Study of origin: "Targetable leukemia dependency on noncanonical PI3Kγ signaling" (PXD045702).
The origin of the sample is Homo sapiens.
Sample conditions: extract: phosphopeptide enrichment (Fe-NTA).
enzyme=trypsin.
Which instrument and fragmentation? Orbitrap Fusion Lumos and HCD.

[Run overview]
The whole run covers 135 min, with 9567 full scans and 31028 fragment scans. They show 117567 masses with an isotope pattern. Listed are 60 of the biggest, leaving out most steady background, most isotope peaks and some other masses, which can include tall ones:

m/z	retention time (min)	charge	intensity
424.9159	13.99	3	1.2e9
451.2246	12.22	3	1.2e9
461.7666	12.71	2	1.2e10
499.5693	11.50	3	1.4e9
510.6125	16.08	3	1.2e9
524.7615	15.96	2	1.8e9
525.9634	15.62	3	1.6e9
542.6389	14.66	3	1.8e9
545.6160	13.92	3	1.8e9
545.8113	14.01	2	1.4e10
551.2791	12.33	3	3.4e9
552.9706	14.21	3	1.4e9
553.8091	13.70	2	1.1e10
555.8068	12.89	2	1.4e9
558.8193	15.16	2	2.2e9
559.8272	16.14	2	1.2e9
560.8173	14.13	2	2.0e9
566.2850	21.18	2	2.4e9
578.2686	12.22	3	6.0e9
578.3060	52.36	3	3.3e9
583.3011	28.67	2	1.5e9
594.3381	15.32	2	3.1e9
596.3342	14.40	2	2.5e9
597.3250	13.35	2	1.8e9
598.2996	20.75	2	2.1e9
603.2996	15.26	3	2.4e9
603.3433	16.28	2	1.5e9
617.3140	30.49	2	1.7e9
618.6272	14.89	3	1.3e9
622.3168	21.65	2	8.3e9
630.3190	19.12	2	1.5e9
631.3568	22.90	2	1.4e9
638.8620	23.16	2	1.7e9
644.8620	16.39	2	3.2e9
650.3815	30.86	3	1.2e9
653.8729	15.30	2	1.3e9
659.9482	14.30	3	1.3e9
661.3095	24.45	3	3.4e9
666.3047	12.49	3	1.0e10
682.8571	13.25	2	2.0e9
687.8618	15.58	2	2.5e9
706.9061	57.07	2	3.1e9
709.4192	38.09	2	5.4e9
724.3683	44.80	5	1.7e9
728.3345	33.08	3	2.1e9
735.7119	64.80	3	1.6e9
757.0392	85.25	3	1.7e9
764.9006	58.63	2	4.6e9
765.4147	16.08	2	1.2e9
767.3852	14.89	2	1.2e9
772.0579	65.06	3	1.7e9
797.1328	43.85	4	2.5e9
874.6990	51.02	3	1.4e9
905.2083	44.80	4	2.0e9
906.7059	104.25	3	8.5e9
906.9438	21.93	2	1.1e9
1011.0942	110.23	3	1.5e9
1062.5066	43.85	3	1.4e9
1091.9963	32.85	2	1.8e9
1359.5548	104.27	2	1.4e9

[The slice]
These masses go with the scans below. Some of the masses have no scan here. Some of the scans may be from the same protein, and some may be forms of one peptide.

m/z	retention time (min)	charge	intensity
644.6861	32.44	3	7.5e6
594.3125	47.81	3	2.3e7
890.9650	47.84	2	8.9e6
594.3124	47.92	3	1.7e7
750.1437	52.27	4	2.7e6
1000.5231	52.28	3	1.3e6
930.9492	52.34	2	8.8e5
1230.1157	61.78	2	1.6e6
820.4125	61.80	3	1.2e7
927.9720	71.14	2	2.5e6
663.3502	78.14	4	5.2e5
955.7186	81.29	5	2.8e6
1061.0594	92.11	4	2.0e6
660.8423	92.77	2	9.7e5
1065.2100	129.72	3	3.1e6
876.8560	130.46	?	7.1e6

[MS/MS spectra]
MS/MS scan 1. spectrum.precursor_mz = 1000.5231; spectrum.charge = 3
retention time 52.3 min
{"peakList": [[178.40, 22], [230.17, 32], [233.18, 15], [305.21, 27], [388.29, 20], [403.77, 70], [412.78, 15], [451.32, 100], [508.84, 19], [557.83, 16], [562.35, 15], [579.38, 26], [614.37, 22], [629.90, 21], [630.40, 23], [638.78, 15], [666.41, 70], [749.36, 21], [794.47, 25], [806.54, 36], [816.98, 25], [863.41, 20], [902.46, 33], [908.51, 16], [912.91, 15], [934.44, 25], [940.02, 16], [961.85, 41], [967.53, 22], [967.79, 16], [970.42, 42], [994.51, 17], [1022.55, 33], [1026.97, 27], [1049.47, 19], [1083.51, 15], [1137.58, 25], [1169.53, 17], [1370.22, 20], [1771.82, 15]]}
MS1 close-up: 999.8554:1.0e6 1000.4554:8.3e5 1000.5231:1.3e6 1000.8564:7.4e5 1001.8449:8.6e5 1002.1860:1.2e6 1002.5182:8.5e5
Likeliest peptide: [+304.2071]-K[+304.2071]S[+79.9663]PLIESTANMDNNQSQK[+304.2071] at M+2
Probability: 0.75
Close rivals: [+304.2071]-K[+304.2071]S[+79.9663]PLIESTAN[+0.9840]MDNNQSQK[+304.2071] at M+1 0.25
The extra dalton could be deamidation or an isotope peak.
From: Protein phosphatase 1 regulatory subunit 12A (PPP1R12A, O14974)
Peak identities (top candidate):
y(1): 451.32
y(2): 579.38
y(3): 666.41
y(4): 794.47
y(5): 908.51
y(6): 1022.55
y(7): 1137.58
b(4)^2+: 557.83
b(5)^2+: 614.37
y(2)-17: 562.35
b(2)-98: 806.54
b(2)-98^2+: 403.77
b(4)-98^2+: 508.84
b(6)-98^2+: 629.90
intact tag: 305.21
b(6)-98^2+ iso1: 630.40

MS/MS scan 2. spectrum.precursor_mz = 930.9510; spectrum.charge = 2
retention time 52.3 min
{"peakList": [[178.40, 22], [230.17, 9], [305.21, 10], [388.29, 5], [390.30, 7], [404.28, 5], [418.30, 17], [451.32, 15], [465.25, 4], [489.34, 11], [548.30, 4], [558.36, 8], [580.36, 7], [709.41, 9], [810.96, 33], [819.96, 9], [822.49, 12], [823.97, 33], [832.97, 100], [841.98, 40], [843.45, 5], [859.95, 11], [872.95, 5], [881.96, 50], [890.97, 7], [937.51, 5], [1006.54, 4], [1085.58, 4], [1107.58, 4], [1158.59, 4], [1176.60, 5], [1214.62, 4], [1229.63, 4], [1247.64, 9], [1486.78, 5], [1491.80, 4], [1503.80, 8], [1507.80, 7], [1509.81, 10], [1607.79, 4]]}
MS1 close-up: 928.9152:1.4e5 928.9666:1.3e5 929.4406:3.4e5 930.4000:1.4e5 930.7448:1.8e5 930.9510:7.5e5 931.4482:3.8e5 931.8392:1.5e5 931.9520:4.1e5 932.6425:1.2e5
Likeliest peptide: [+304.2071]-LAS[+79.9663]TS[+79.9663]DIEEK[+304.2071]
Probability: 0.95
Close rivals: none
From: Protein phosphatase 1 regulatory subunit 12A (PPP1R12A, O14974)
Peak identities:
y(1): 451.32
y(2): 580.36
y(3): 709.41
y(4): 822.49
y(5): 937.51
b(1): 418.30
b(2): 489.34
y(6)-98: 1006.54
y(7)-98: 1107.58
b(3)-98: 558.36
a(1): 390.30
parent-98^2+: 881.96
intact tag: 305.21

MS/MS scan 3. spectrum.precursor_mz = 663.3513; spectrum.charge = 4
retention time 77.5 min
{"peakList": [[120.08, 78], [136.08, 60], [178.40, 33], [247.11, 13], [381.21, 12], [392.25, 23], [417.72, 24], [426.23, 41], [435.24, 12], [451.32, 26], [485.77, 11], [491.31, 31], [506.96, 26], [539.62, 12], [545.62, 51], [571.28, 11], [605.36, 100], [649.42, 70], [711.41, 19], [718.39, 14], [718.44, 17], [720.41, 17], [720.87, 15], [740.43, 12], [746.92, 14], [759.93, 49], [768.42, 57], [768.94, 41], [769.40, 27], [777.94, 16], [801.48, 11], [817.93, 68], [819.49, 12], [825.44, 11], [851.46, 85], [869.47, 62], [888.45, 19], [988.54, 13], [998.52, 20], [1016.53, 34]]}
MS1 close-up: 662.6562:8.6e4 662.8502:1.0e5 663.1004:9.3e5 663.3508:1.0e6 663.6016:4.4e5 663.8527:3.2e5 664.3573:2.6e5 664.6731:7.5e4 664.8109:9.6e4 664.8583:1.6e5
Likeliest peptide: [+304.2071]-SVNYTFPPSVISHTS[+79.9663]PTK[+304.2071]
Probability: 0.95
Close rivals: none
From: NEDD4-binding protein 2 (N4BP2, Q86UW6)
Peak identities:
y(1): 451.32
y(3): 649.42
y(7)^2+: 571.28
y(10)^2+: 720.87
y(11)^2+: 769.40
y(12)^2+: 817.93
y(12)^3+: 545.62
b(1): 392.25
b(2): 491.31
b(3): 605.36
b(4): 768.42
b(5): 869.47
b(6): 1016.53
y(4)-98: 718.44
y(5)-98: 819.49
y(11)-98^2+: 720.41
y(12)-98^2+: 768.94
b(5)-18: 851.46
b(6)-18: 998.52
a(4): 740.43
a(6): 988.54
internal-PPSV: 381.21
imm. F: 120.08
imm. Y: 136.08

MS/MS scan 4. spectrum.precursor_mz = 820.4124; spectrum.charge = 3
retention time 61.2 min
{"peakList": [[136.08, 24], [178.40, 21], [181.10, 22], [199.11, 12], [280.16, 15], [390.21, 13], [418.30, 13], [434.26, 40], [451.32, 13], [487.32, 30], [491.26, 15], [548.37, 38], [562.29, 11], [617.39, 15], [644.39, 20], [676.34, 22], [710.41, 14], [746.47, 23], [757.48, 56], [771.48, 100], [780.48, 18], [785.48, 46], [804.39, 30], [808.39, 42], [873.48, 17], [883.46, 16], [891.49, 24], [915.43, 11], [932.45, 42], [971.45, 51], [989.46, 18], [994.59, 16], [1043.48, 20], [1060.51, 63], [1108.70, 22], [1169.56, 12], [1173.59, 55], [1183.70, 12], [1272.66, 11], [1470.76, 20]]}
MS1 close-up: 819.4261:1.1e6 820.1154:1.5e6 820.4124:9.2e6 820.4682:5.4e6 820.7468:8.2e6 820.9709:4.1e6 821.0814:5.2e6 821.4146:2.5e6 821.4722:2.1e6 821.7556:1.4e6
Likeliest peptide: [+304.2071]-LS[+79.9663]PGSYPTVIQQQNATSQR
Probability: 0.99
Close rivals: none
From: Nuclear factor of activated T-cells, cytoplasmic 2 (NFATC2, Q13469)
Peak identities:
y(3): 390.21
y(4): 491.26
y(5): 562.29
y(6): 676.34
y(7): 804.39
y(8): 932.45
y(9): 1060.51
y(10): 1173.59
y(11): 1272.66
y(13): 1470.76
b(1): 418.30
b(6): 989.46
y(8)-17: 915.43
y(9)-17: 1043.48
b(2)-98: 487.32
b(5)-18: 808.39
b(6)-98: 891.49
b(6)-18: 971.45
b(8)-18: 1169.56
internal-PT-18: 181.10
internal-PT: 199.11
imm. Y: 136.08

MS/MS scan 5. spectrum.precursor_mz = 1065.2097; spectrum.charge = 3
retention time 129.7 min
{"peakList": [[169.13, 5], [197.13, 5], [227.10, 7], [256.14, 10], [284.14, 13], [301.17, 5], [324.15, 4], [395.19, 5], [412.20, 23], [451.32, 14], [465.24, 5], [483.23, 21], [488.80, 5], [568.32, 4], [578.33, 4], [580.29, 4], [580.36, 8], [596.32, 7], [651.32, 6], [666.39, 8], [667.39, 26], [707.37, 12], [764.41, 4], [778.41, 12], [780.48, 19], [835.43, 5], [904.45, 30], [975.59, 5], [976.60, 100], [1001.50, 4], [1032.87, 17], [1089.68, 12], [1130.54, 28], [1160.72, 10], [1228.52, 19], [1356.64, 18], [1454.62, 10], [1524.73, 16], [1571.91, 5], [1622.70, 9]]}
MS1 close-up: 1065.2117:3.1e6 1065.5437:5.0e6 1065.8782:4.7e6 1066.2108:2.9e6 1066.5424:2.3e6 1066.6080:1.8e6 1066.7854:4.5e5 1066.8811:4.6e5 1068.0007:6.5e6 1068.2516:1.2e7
Likeliest peptide: [+304.2071]-C[+57.0215]LEAGS[+79.9663]PEPEPAPWQALPVLSEK[+304.2071]
Probability: 0.99
Close rivals: none
From: Probable inactive tRNA-specific adenosine deaminase-like protein 3 (ADAT3, Q96EY9)
Peak identities:
y(1): 451.32
y(2): 580.36
y(3): 667.39
y(4): 780.48
y(6): 976.60
y(6)^2+: 488.80
y(7): 1089.68
y(8): 1160.72
y(11): 1571.91
b(1): 465.24
b(2): 578.33
b(3): 707.37
b(4): 778.41
b(5): 835.43
b(8): 1228.52
b(10): 1454.62
b(12): 1622.70
b(6)-98: 904.45
b(7)-98: 1001.50
b(8)-98: 1130.54
b(10)-98: 1356.64
b(12)-98: 1524.73
internal-PV-28: 169.13
internal-PV: 197.13
internal-PE: 227.10
internal-PW-28: 256.14
internal-PW: 284.14
internal-PEP: 324.15
internal-PEPA: 395.19
internal-PWQ: 412.20
internal-APWQ: 483.23
internal-PAPWQ: 580.29
internal-PWQAL: 596.32
internal-PAPWQA: 651.32

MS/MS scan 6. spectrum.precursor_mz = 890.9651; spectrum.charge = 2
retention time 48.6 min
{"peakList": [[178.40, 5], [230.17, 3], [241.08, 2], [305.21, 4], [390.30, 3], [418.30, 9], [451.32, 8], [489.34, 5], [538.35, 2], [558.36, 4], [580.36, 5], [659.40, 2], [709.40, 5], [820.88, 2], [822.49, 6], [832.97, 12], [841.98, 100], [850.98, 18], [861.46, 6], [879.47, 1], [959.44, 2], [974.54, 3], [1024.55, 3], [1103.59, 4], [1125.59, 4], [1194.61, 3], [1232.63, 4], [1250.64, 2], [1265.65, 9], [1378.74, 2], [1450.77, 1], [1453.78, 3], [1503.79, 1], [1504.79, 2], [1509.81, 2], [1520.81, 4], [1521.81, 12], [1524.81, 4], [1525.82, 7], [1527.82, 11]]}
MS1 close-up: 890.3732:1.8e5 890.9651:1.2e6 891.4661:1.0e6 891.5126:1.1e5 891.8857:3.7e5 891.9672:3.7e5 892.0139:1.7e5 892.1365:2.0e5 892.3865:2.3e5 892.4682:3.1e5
Relative to scan 2, this peptide measures about 79.97 Da lighter. The peaks in common include scan 2's b(1), b(2), y(1), y(2), y(3) and y(4).
Likeliest peptide: [+304.2071]-LAS[+79.9663]TSDIEEK[+304.2071]
Probability: 0.98
Close rivals: none
From: Protein phosphatase 1 regulatory subunit 12A (PPP1R12A, O14974)
Peak identities:
y(1): 451.32
y(2): 580.36
y(3): 709.40
y(4): 822.49
y(6): 1024.55
y(7): 1125.59
b(1): 418.30
b(2): 489.34
b(6): 959.44
y(8)-98: 1194.61
y(9)-98: 1265.65
b(3)-98: 558.36
b(4)-98: 659.40
b(6)-98: 861.46
b(7)-98: 974.54
b(8)-98: 1103.59
b(9)-98: 1232.63
a(1): 390.30
parent-98^2+: 841.98
intact tag: 305.21

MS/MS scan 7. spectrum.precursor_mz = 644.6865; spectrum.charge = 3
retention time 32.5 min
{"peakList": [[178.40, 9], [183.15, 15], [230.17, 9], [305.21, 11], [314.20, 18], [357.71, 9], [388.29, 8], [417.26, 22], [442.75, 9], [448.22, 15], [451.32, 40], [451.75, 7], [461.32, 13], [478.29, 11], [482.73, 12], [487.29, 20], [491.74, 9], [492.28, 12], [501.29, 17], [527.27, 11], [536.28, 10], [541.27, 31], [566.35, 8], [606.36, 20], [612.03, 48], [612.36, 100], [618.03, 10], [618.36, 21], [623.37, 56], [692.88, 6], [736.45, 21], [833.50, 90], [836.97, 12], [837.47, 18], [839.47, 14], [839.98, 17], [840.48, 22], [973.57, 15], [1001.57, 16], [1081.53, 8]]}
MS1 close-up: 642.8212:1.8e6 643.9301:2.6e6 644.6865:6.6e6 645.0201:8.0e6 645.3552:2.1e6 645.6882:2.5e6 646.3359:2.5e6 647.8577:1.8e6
Likeliest peptide: [+304.2071]-RPS[+79.9663]STSVPLGDK[+304.2071]
Probability: 0.90
Close rivals: [+304.2071]-RPSS[+79.9663]TSVPLGDK[+304.2071] 0.05
The peaks do not settle the modification site.
From: Nuclear distribution protein nudE homolog 1 (NDE1, Q9NXR1)
Peak identities (top candidate):
y(1): 451.32
y(2): 566.35
y(3): 623.37
y(4): 736.45
y(5): 833.50
y(5)^2+: 417.26
b(1): 461.32
b(3)-98^2+: 314.20
b(4)-98^2+: 357.71
b(5)-18^2+: 448.22
b(6)-98^2+: 451.75
b(6)-18^2+: 491.74
b(7)-98: 1001.57
b(7)-18: 1081.53
b(7)-98^2+: 501.29
b(7)-18^2+: 541.27
b(9)-98^2+: 606.36
parent-98^3+: 612.03
intact tag: 305.21
parent-98^3+ iso1: 612.36

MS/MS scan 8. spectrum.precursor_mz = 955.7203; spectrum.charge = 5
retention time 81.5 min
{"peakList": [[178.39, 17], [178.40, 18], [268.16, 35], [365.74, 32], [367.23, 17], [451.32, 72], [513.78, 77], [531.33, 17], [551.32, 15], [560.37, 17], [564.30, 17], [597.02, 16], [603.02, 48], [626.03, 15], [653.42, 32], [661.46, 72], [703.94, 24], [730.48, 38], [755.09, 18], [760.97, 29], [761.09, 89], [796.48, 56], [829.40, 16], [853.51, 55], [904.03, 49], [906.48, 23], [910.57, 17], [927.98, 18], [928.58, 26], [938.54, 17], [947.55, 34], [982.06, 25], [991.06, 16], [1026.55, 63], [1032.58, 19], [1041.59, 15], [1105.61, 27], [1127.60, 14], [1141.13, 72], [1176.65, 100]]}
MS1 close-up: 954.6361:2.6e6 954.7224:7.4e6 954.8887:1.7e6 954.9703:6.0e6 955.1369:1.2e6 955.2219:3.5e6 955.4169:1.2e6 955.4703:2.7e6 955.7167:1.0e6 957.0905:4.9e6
Likeliest peptide: [+304.2071]-TK[+304.2071]PLASVTNANTSSTQAAPVAVTTPTVSSGQATPTS[+79.9663]PIK[+304.2071]
Probability: 0.99
Close rivals: none
From: Protein phosphatase 1 regulatory subunit 12A (PPP1R12A, O14974)
Peak identities:
y(1): 451.32
y(3): 661.46
y(6): 1026.55
y(6)^2+: 513.78
y(7): 1127.60
y(7)^2+: 564.30
y(15)^2+: 927.98
b(5)^2+: 560.37
b(7)^2+: 653.42
b(8)^2+: 703.94
b(9)^2+: 760.97
b(10)^2+: 796.48
b(11)^2+: 853.51
b(12)^2+: 904.03
b(13)^2+: 947.55
b(14)^2+: 991.06
b(15)^2+: 1041.59
b(16)^2+: 1105.61
b(17)^2+: 1141.13
b(18)^2+: 1176.65
y(4)-98: 730.48
y(4)-98^2+: 365.74
y(6)-98: 928.58
b(13)-18^2+: 938.54
b(14)-18^2+: 982.06
b(15)-18^2+: 1032.58
internal-APV: 268.16
internal-PVAV: 367.23

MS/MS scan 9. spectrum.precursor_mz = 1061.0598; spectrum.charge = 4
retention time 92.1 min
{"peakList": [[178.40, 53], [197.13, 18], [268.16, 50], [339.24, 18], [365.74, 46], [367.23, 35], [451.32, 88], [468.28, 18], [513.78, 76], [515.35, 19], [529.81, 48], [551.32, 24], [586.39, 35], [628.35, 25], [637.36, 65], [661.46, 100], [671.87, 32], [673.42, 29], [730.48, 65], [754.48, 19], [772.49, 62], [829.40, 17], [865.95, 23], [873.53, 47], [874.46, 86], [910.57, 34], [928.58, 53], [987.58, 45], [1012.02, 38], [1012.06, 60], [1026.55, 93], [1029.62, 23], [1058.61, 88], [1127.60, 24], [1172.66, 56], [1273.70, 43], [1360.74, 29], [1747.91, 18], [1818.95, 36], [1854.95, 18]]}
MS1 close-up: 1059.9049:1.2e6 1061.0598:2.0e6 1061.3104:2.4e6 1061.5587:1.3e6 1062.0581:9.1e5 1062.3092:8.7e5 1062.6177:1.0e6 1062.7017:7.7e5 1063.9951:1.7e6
Against scan 8, the neutral mass is about 533.36 Da lighter. Recurring here: that scan's y(1), y(3), y(6), y(6)^2+ and y(7).
Likeliest peptide: [+304.2071]-PLASVTNANTSSTQAAPVAVTTPTVSSGQATPTS[+79.9663]PIK[+304.2071]
Probability: 0.98
Close rivals: none
From: Protein phosphatase 1 regulatory subunit 12A (PPP1R12A, O14974)
Peak identities:
y(1): 451.32
y(3): 661.46
y(6): 1026.55
y(6)^2+: 513.78
y(7): 1127.60
y(15): 1854.95
b(2): 515.35
b(3): 586.39
b(4): 673.42
b(5): 772.49
b(6): 873.53
b(7): 987.58
b(8): 1058.61
b(9): 1172.66
b(10): 1273.70
b(11): 1360.74
b(15): 1747.91
b(16): 1818.95
y(4)-98: 730.48
y(4)-98^2+: 365.74
y(6)-98: 928.58
y(7)-98: 1029.62
b(5)-18: 754.48
internal-PV: 197.13
internal-APV: 268.16
internal-PVAV: 367.23
internal-PVAVT: 468.28

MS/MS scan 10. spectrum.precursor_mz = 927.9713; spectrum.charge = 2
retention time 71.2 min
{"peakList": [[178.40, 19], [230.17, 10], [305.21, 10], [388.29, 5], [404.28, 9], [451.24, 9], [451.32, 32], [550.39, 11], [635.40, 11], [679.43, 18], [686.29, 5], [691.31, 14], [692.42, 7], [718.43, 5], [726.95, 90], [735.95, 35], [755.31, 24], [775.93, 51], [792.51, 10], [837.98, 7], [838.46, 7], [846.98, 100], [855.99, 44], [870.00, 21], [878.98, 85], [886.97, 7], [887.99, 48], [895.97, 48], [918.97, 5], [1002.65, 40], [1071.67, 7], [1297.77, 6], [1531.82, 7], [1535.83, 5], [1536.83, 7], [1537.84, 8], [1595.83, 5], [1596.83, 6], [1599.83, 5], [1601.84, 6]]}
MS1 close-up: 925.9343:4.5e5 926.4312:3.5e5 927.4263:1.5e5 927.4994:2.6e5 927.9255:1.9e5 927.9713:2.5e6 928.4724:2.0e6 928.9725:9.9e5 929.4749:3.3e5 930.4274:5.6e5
Likeliest peptide: [+42.0106]-M[+15.9949]DPQRS[+79.9663]PLLEVK[+304.2071]
Probability: 0.99
Close rivals: none
From: Kinesin-like protein KIFC1 (KIFC1, Q9BW19)
Peak identities:
y(1): 451.32
y(2): 550.39
y(3): 679.43
y(4): 792.51
y(6): 1002.65
y(10)^2+: 775.93
b(5): 686.29
y(7)-98: 1071.67
y(10)-98^2+: 726.95
b(6)-98: 755.31
parent-98^2+: 878.98
parent-64^2+: 895.97
parent-18^2+: 918.97
intact tag: 305.21

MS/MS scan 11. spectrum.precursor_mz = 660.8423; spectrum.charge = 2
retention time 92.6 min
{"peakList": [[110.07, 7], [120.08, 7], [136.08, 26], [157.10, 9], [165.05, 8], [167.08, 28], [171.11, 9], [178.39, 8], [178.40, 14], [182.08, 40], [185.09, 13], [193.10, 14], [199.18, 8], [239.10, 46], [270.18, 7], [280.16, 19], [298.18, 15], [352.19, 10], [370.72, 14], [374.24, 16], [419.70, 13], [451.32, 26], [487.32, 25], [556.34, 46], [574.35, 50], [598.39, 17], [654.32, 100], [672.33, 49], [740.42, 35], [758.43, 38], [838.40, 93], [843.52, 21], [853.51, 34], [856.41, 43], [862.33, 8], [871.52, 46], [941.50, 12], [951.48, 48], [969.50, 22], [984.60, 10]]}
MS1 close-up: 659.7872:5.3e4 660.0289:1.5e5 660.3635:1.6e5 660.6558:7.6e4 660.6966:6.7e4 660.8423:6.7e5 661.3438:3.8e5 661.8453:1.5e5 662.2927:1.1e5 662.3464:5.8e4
Likeliest peptide: [+304.2071]-S[+79.9663]LSPSLLGY
Probability: 0.90
Close rivals: [+304.2071]-SLS[+79.9663]PSLLGY 0.10
The peaks do not settle the modification site.
From: Nuclear factor of activated T-cells, cytoplasmic 2 (NFATC2, Q13469)
Peak identities (top candidate):
y(1): 182.08
y(2): 239.10
y(3): 352.19
b(3): 672.33
b(5): 856.41
b(6): 969.50
b(2)-98: 487.32
b(3)-98: 574.35
b(3)-18: 654.32
b(5)-98: 758.43
b(5)-18: 838.40
b(6)-98: 871.52
b(6)-18: 951.48
b(7)-98: 984.60
a(6): 941.50
internal-SP-28: 157.10
internal-SP-18: 167.08
internal-LG: 171.11
internal-SP: 185.09
internal-LSP-18: 280.16
internal-LSP: 298.18
imm. Y: 136.08

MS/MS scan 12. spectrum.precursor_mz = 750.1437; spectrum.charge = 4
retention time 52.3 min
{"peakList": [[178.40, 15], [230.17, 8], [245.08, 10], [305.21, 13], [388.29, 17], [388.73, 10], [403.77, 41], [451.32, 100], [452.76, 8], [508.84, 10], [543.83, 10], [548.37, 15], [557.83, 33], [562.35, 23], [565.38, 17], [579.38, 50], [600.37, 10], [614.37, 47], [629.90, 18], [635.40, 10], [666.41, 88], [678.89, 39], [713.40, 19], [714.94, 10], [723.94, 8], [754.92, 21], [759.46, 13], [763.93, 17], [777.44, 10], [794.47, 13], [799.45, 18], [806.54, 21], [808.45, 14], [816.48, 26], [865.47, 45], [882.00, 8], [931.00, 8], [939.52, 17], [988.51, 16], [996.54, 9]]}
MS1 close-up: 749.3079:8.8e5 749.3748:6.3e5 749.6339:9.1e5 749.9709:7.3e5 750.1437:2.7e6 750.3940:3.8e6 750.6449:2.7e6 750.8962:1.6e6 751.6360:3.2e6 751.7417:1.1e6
Likeliest peptide: [+304.2071]-K[+304.2071]S[+79.9663]PLIESTANMDNNQSQK[+304.2071]
Probability: 0.99
Close rivals: none
From: Protein phosphatase 1 regulatory subunit 12A (PPP1R12A, O14974)
Peak identities:
y(1): 451.32
y(2): 579.38
y(3): 666.41
y(4): 794.47
b(2)^2+: 452.76
b(4)^2+: 557.83
b(5)^2+: 614.37
b(6)^2+: 678.89
b(9)^2+: 808.45
b(10)^2+: 865.47
b(11)^2+: 931.00
b(12)^2+: 988.51
y(2)-17: 562.35
y(4)-17: 777.44
y(4)-18^2+: 388.73
b(2)-98: 806.54
b(2)-98^2+: 403.77
b(4)-98^2+: 508.84
b(5)-98^2+: 565.38
b(6)-98^2+: 629.90
b(7)-18^2+: 713.40
b(8)-98^2+: 723.94
b(8)-18^2+: 763.93
b(9)-98^2+: 759.46
b(9)-18^2+: 799.45
b(10)-98^2+: 816.48
b(11)-98^2+: 882.00
b(12)-98^2+: 939.52
b(13)-98^2+: 996.54
intact tag: 305.21

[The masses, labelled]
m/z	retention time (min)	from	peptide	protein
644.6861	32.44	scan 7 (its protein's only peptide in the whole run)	[+304.2071]-RPS[+79.9663]STSVPLGDK[+304.2071] (site uncertain)	NDE1 (rests on one peptide)
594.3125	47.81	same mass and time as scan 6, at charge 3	[+304.2071]-LAS[+79.9663]TSDIEEK[+304.2071]	PPP1R12A
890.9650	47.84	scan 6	[+304.2071]-LAS[+79.9663]TSDIEEK[+304.2071]	PPP1R12A
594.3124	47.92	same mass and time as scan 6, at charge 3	[+304.2071]-LAS[+79.9663]TSDIEEK[+304.2071]	PPP1R12A
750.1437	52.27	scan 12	[+304.2071]-K[+304.2071]S[+79.9663]PLIESTANMDNNQSQK[+304.2071]	PPP1R12A
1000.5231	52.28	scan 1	[+304.2071]-K[+304.2071]S[+79.9663]PLIESTANMDNNQSQK[+304.2071] at M+2 (uncertain)	PPP1R12A
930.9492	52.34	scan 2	[+304.2071]-LAS[+79.9663]TS[+79.9663]DIEEK[+304.2071]	PPP1R12A
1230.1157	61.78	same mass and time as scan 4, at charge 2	[+304.2071]-LS[+79.9663]PGSYPTVIQQQNATSQR	NFATC2
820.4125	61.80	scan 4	[+304.2071]-LS[+79.9663]PGSYPTVIQQQNATSQR	NFATC2
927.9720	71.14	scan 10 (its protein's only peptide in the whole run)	[+42.0106]-M[+15.9949]DPQRS[+79.9663]PLLEVK[+304.2071]	KIFC1 (rests on one peptide)
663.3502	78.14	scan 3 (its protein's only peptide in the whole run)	[+304.2071]-SVNYTFPPSVISHTS[+79.9663]PTK[+304.2071]	N4BP2 (rests on one peptide)
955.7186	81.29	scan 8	[+304.2071]-TK[+304.2071]PLASVTNANTSSTQAAPVAVTTPTVSSGQATPTS[+79.9663]PIK[+304.2071]	PPP1R12A
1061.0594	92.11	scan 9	[+304.2071]-PLASVTNANTSSTQAAPVAVTTPTVSSGQATPTS[+79.9663]PIK[+304.2071]	PPP1R12A
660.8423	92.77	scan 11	[+304.2071]-S[+79.9663]LSPSLLGY (site uncertain)	NFATC2
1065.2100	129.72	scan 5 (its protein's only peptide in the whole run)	[+304.2071]-C[+57.0215]LEAGS[+79.9663]PEPEPAPWQALPVLSEK[+304.2071]	ADAT3 (rests on one peptide)
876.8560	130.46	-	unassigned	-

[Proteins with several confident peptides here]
- Scans 1, 2, 6, 8, 9 and 12: 4 peptides of Protein phosphatase 1 regulatory subunit 12A (PPP1R12A, O14974). These scans cover residues 298-315, 374-412 and 505-514 of its 1030 residues.
- Scans 4 and 11: 2 peptides of Nuclear factor of activated T-cells, cytoplasmic 2 (NFATC2, Q13469). These scans cover residues 757-765 and 855-873 of its 925 residues.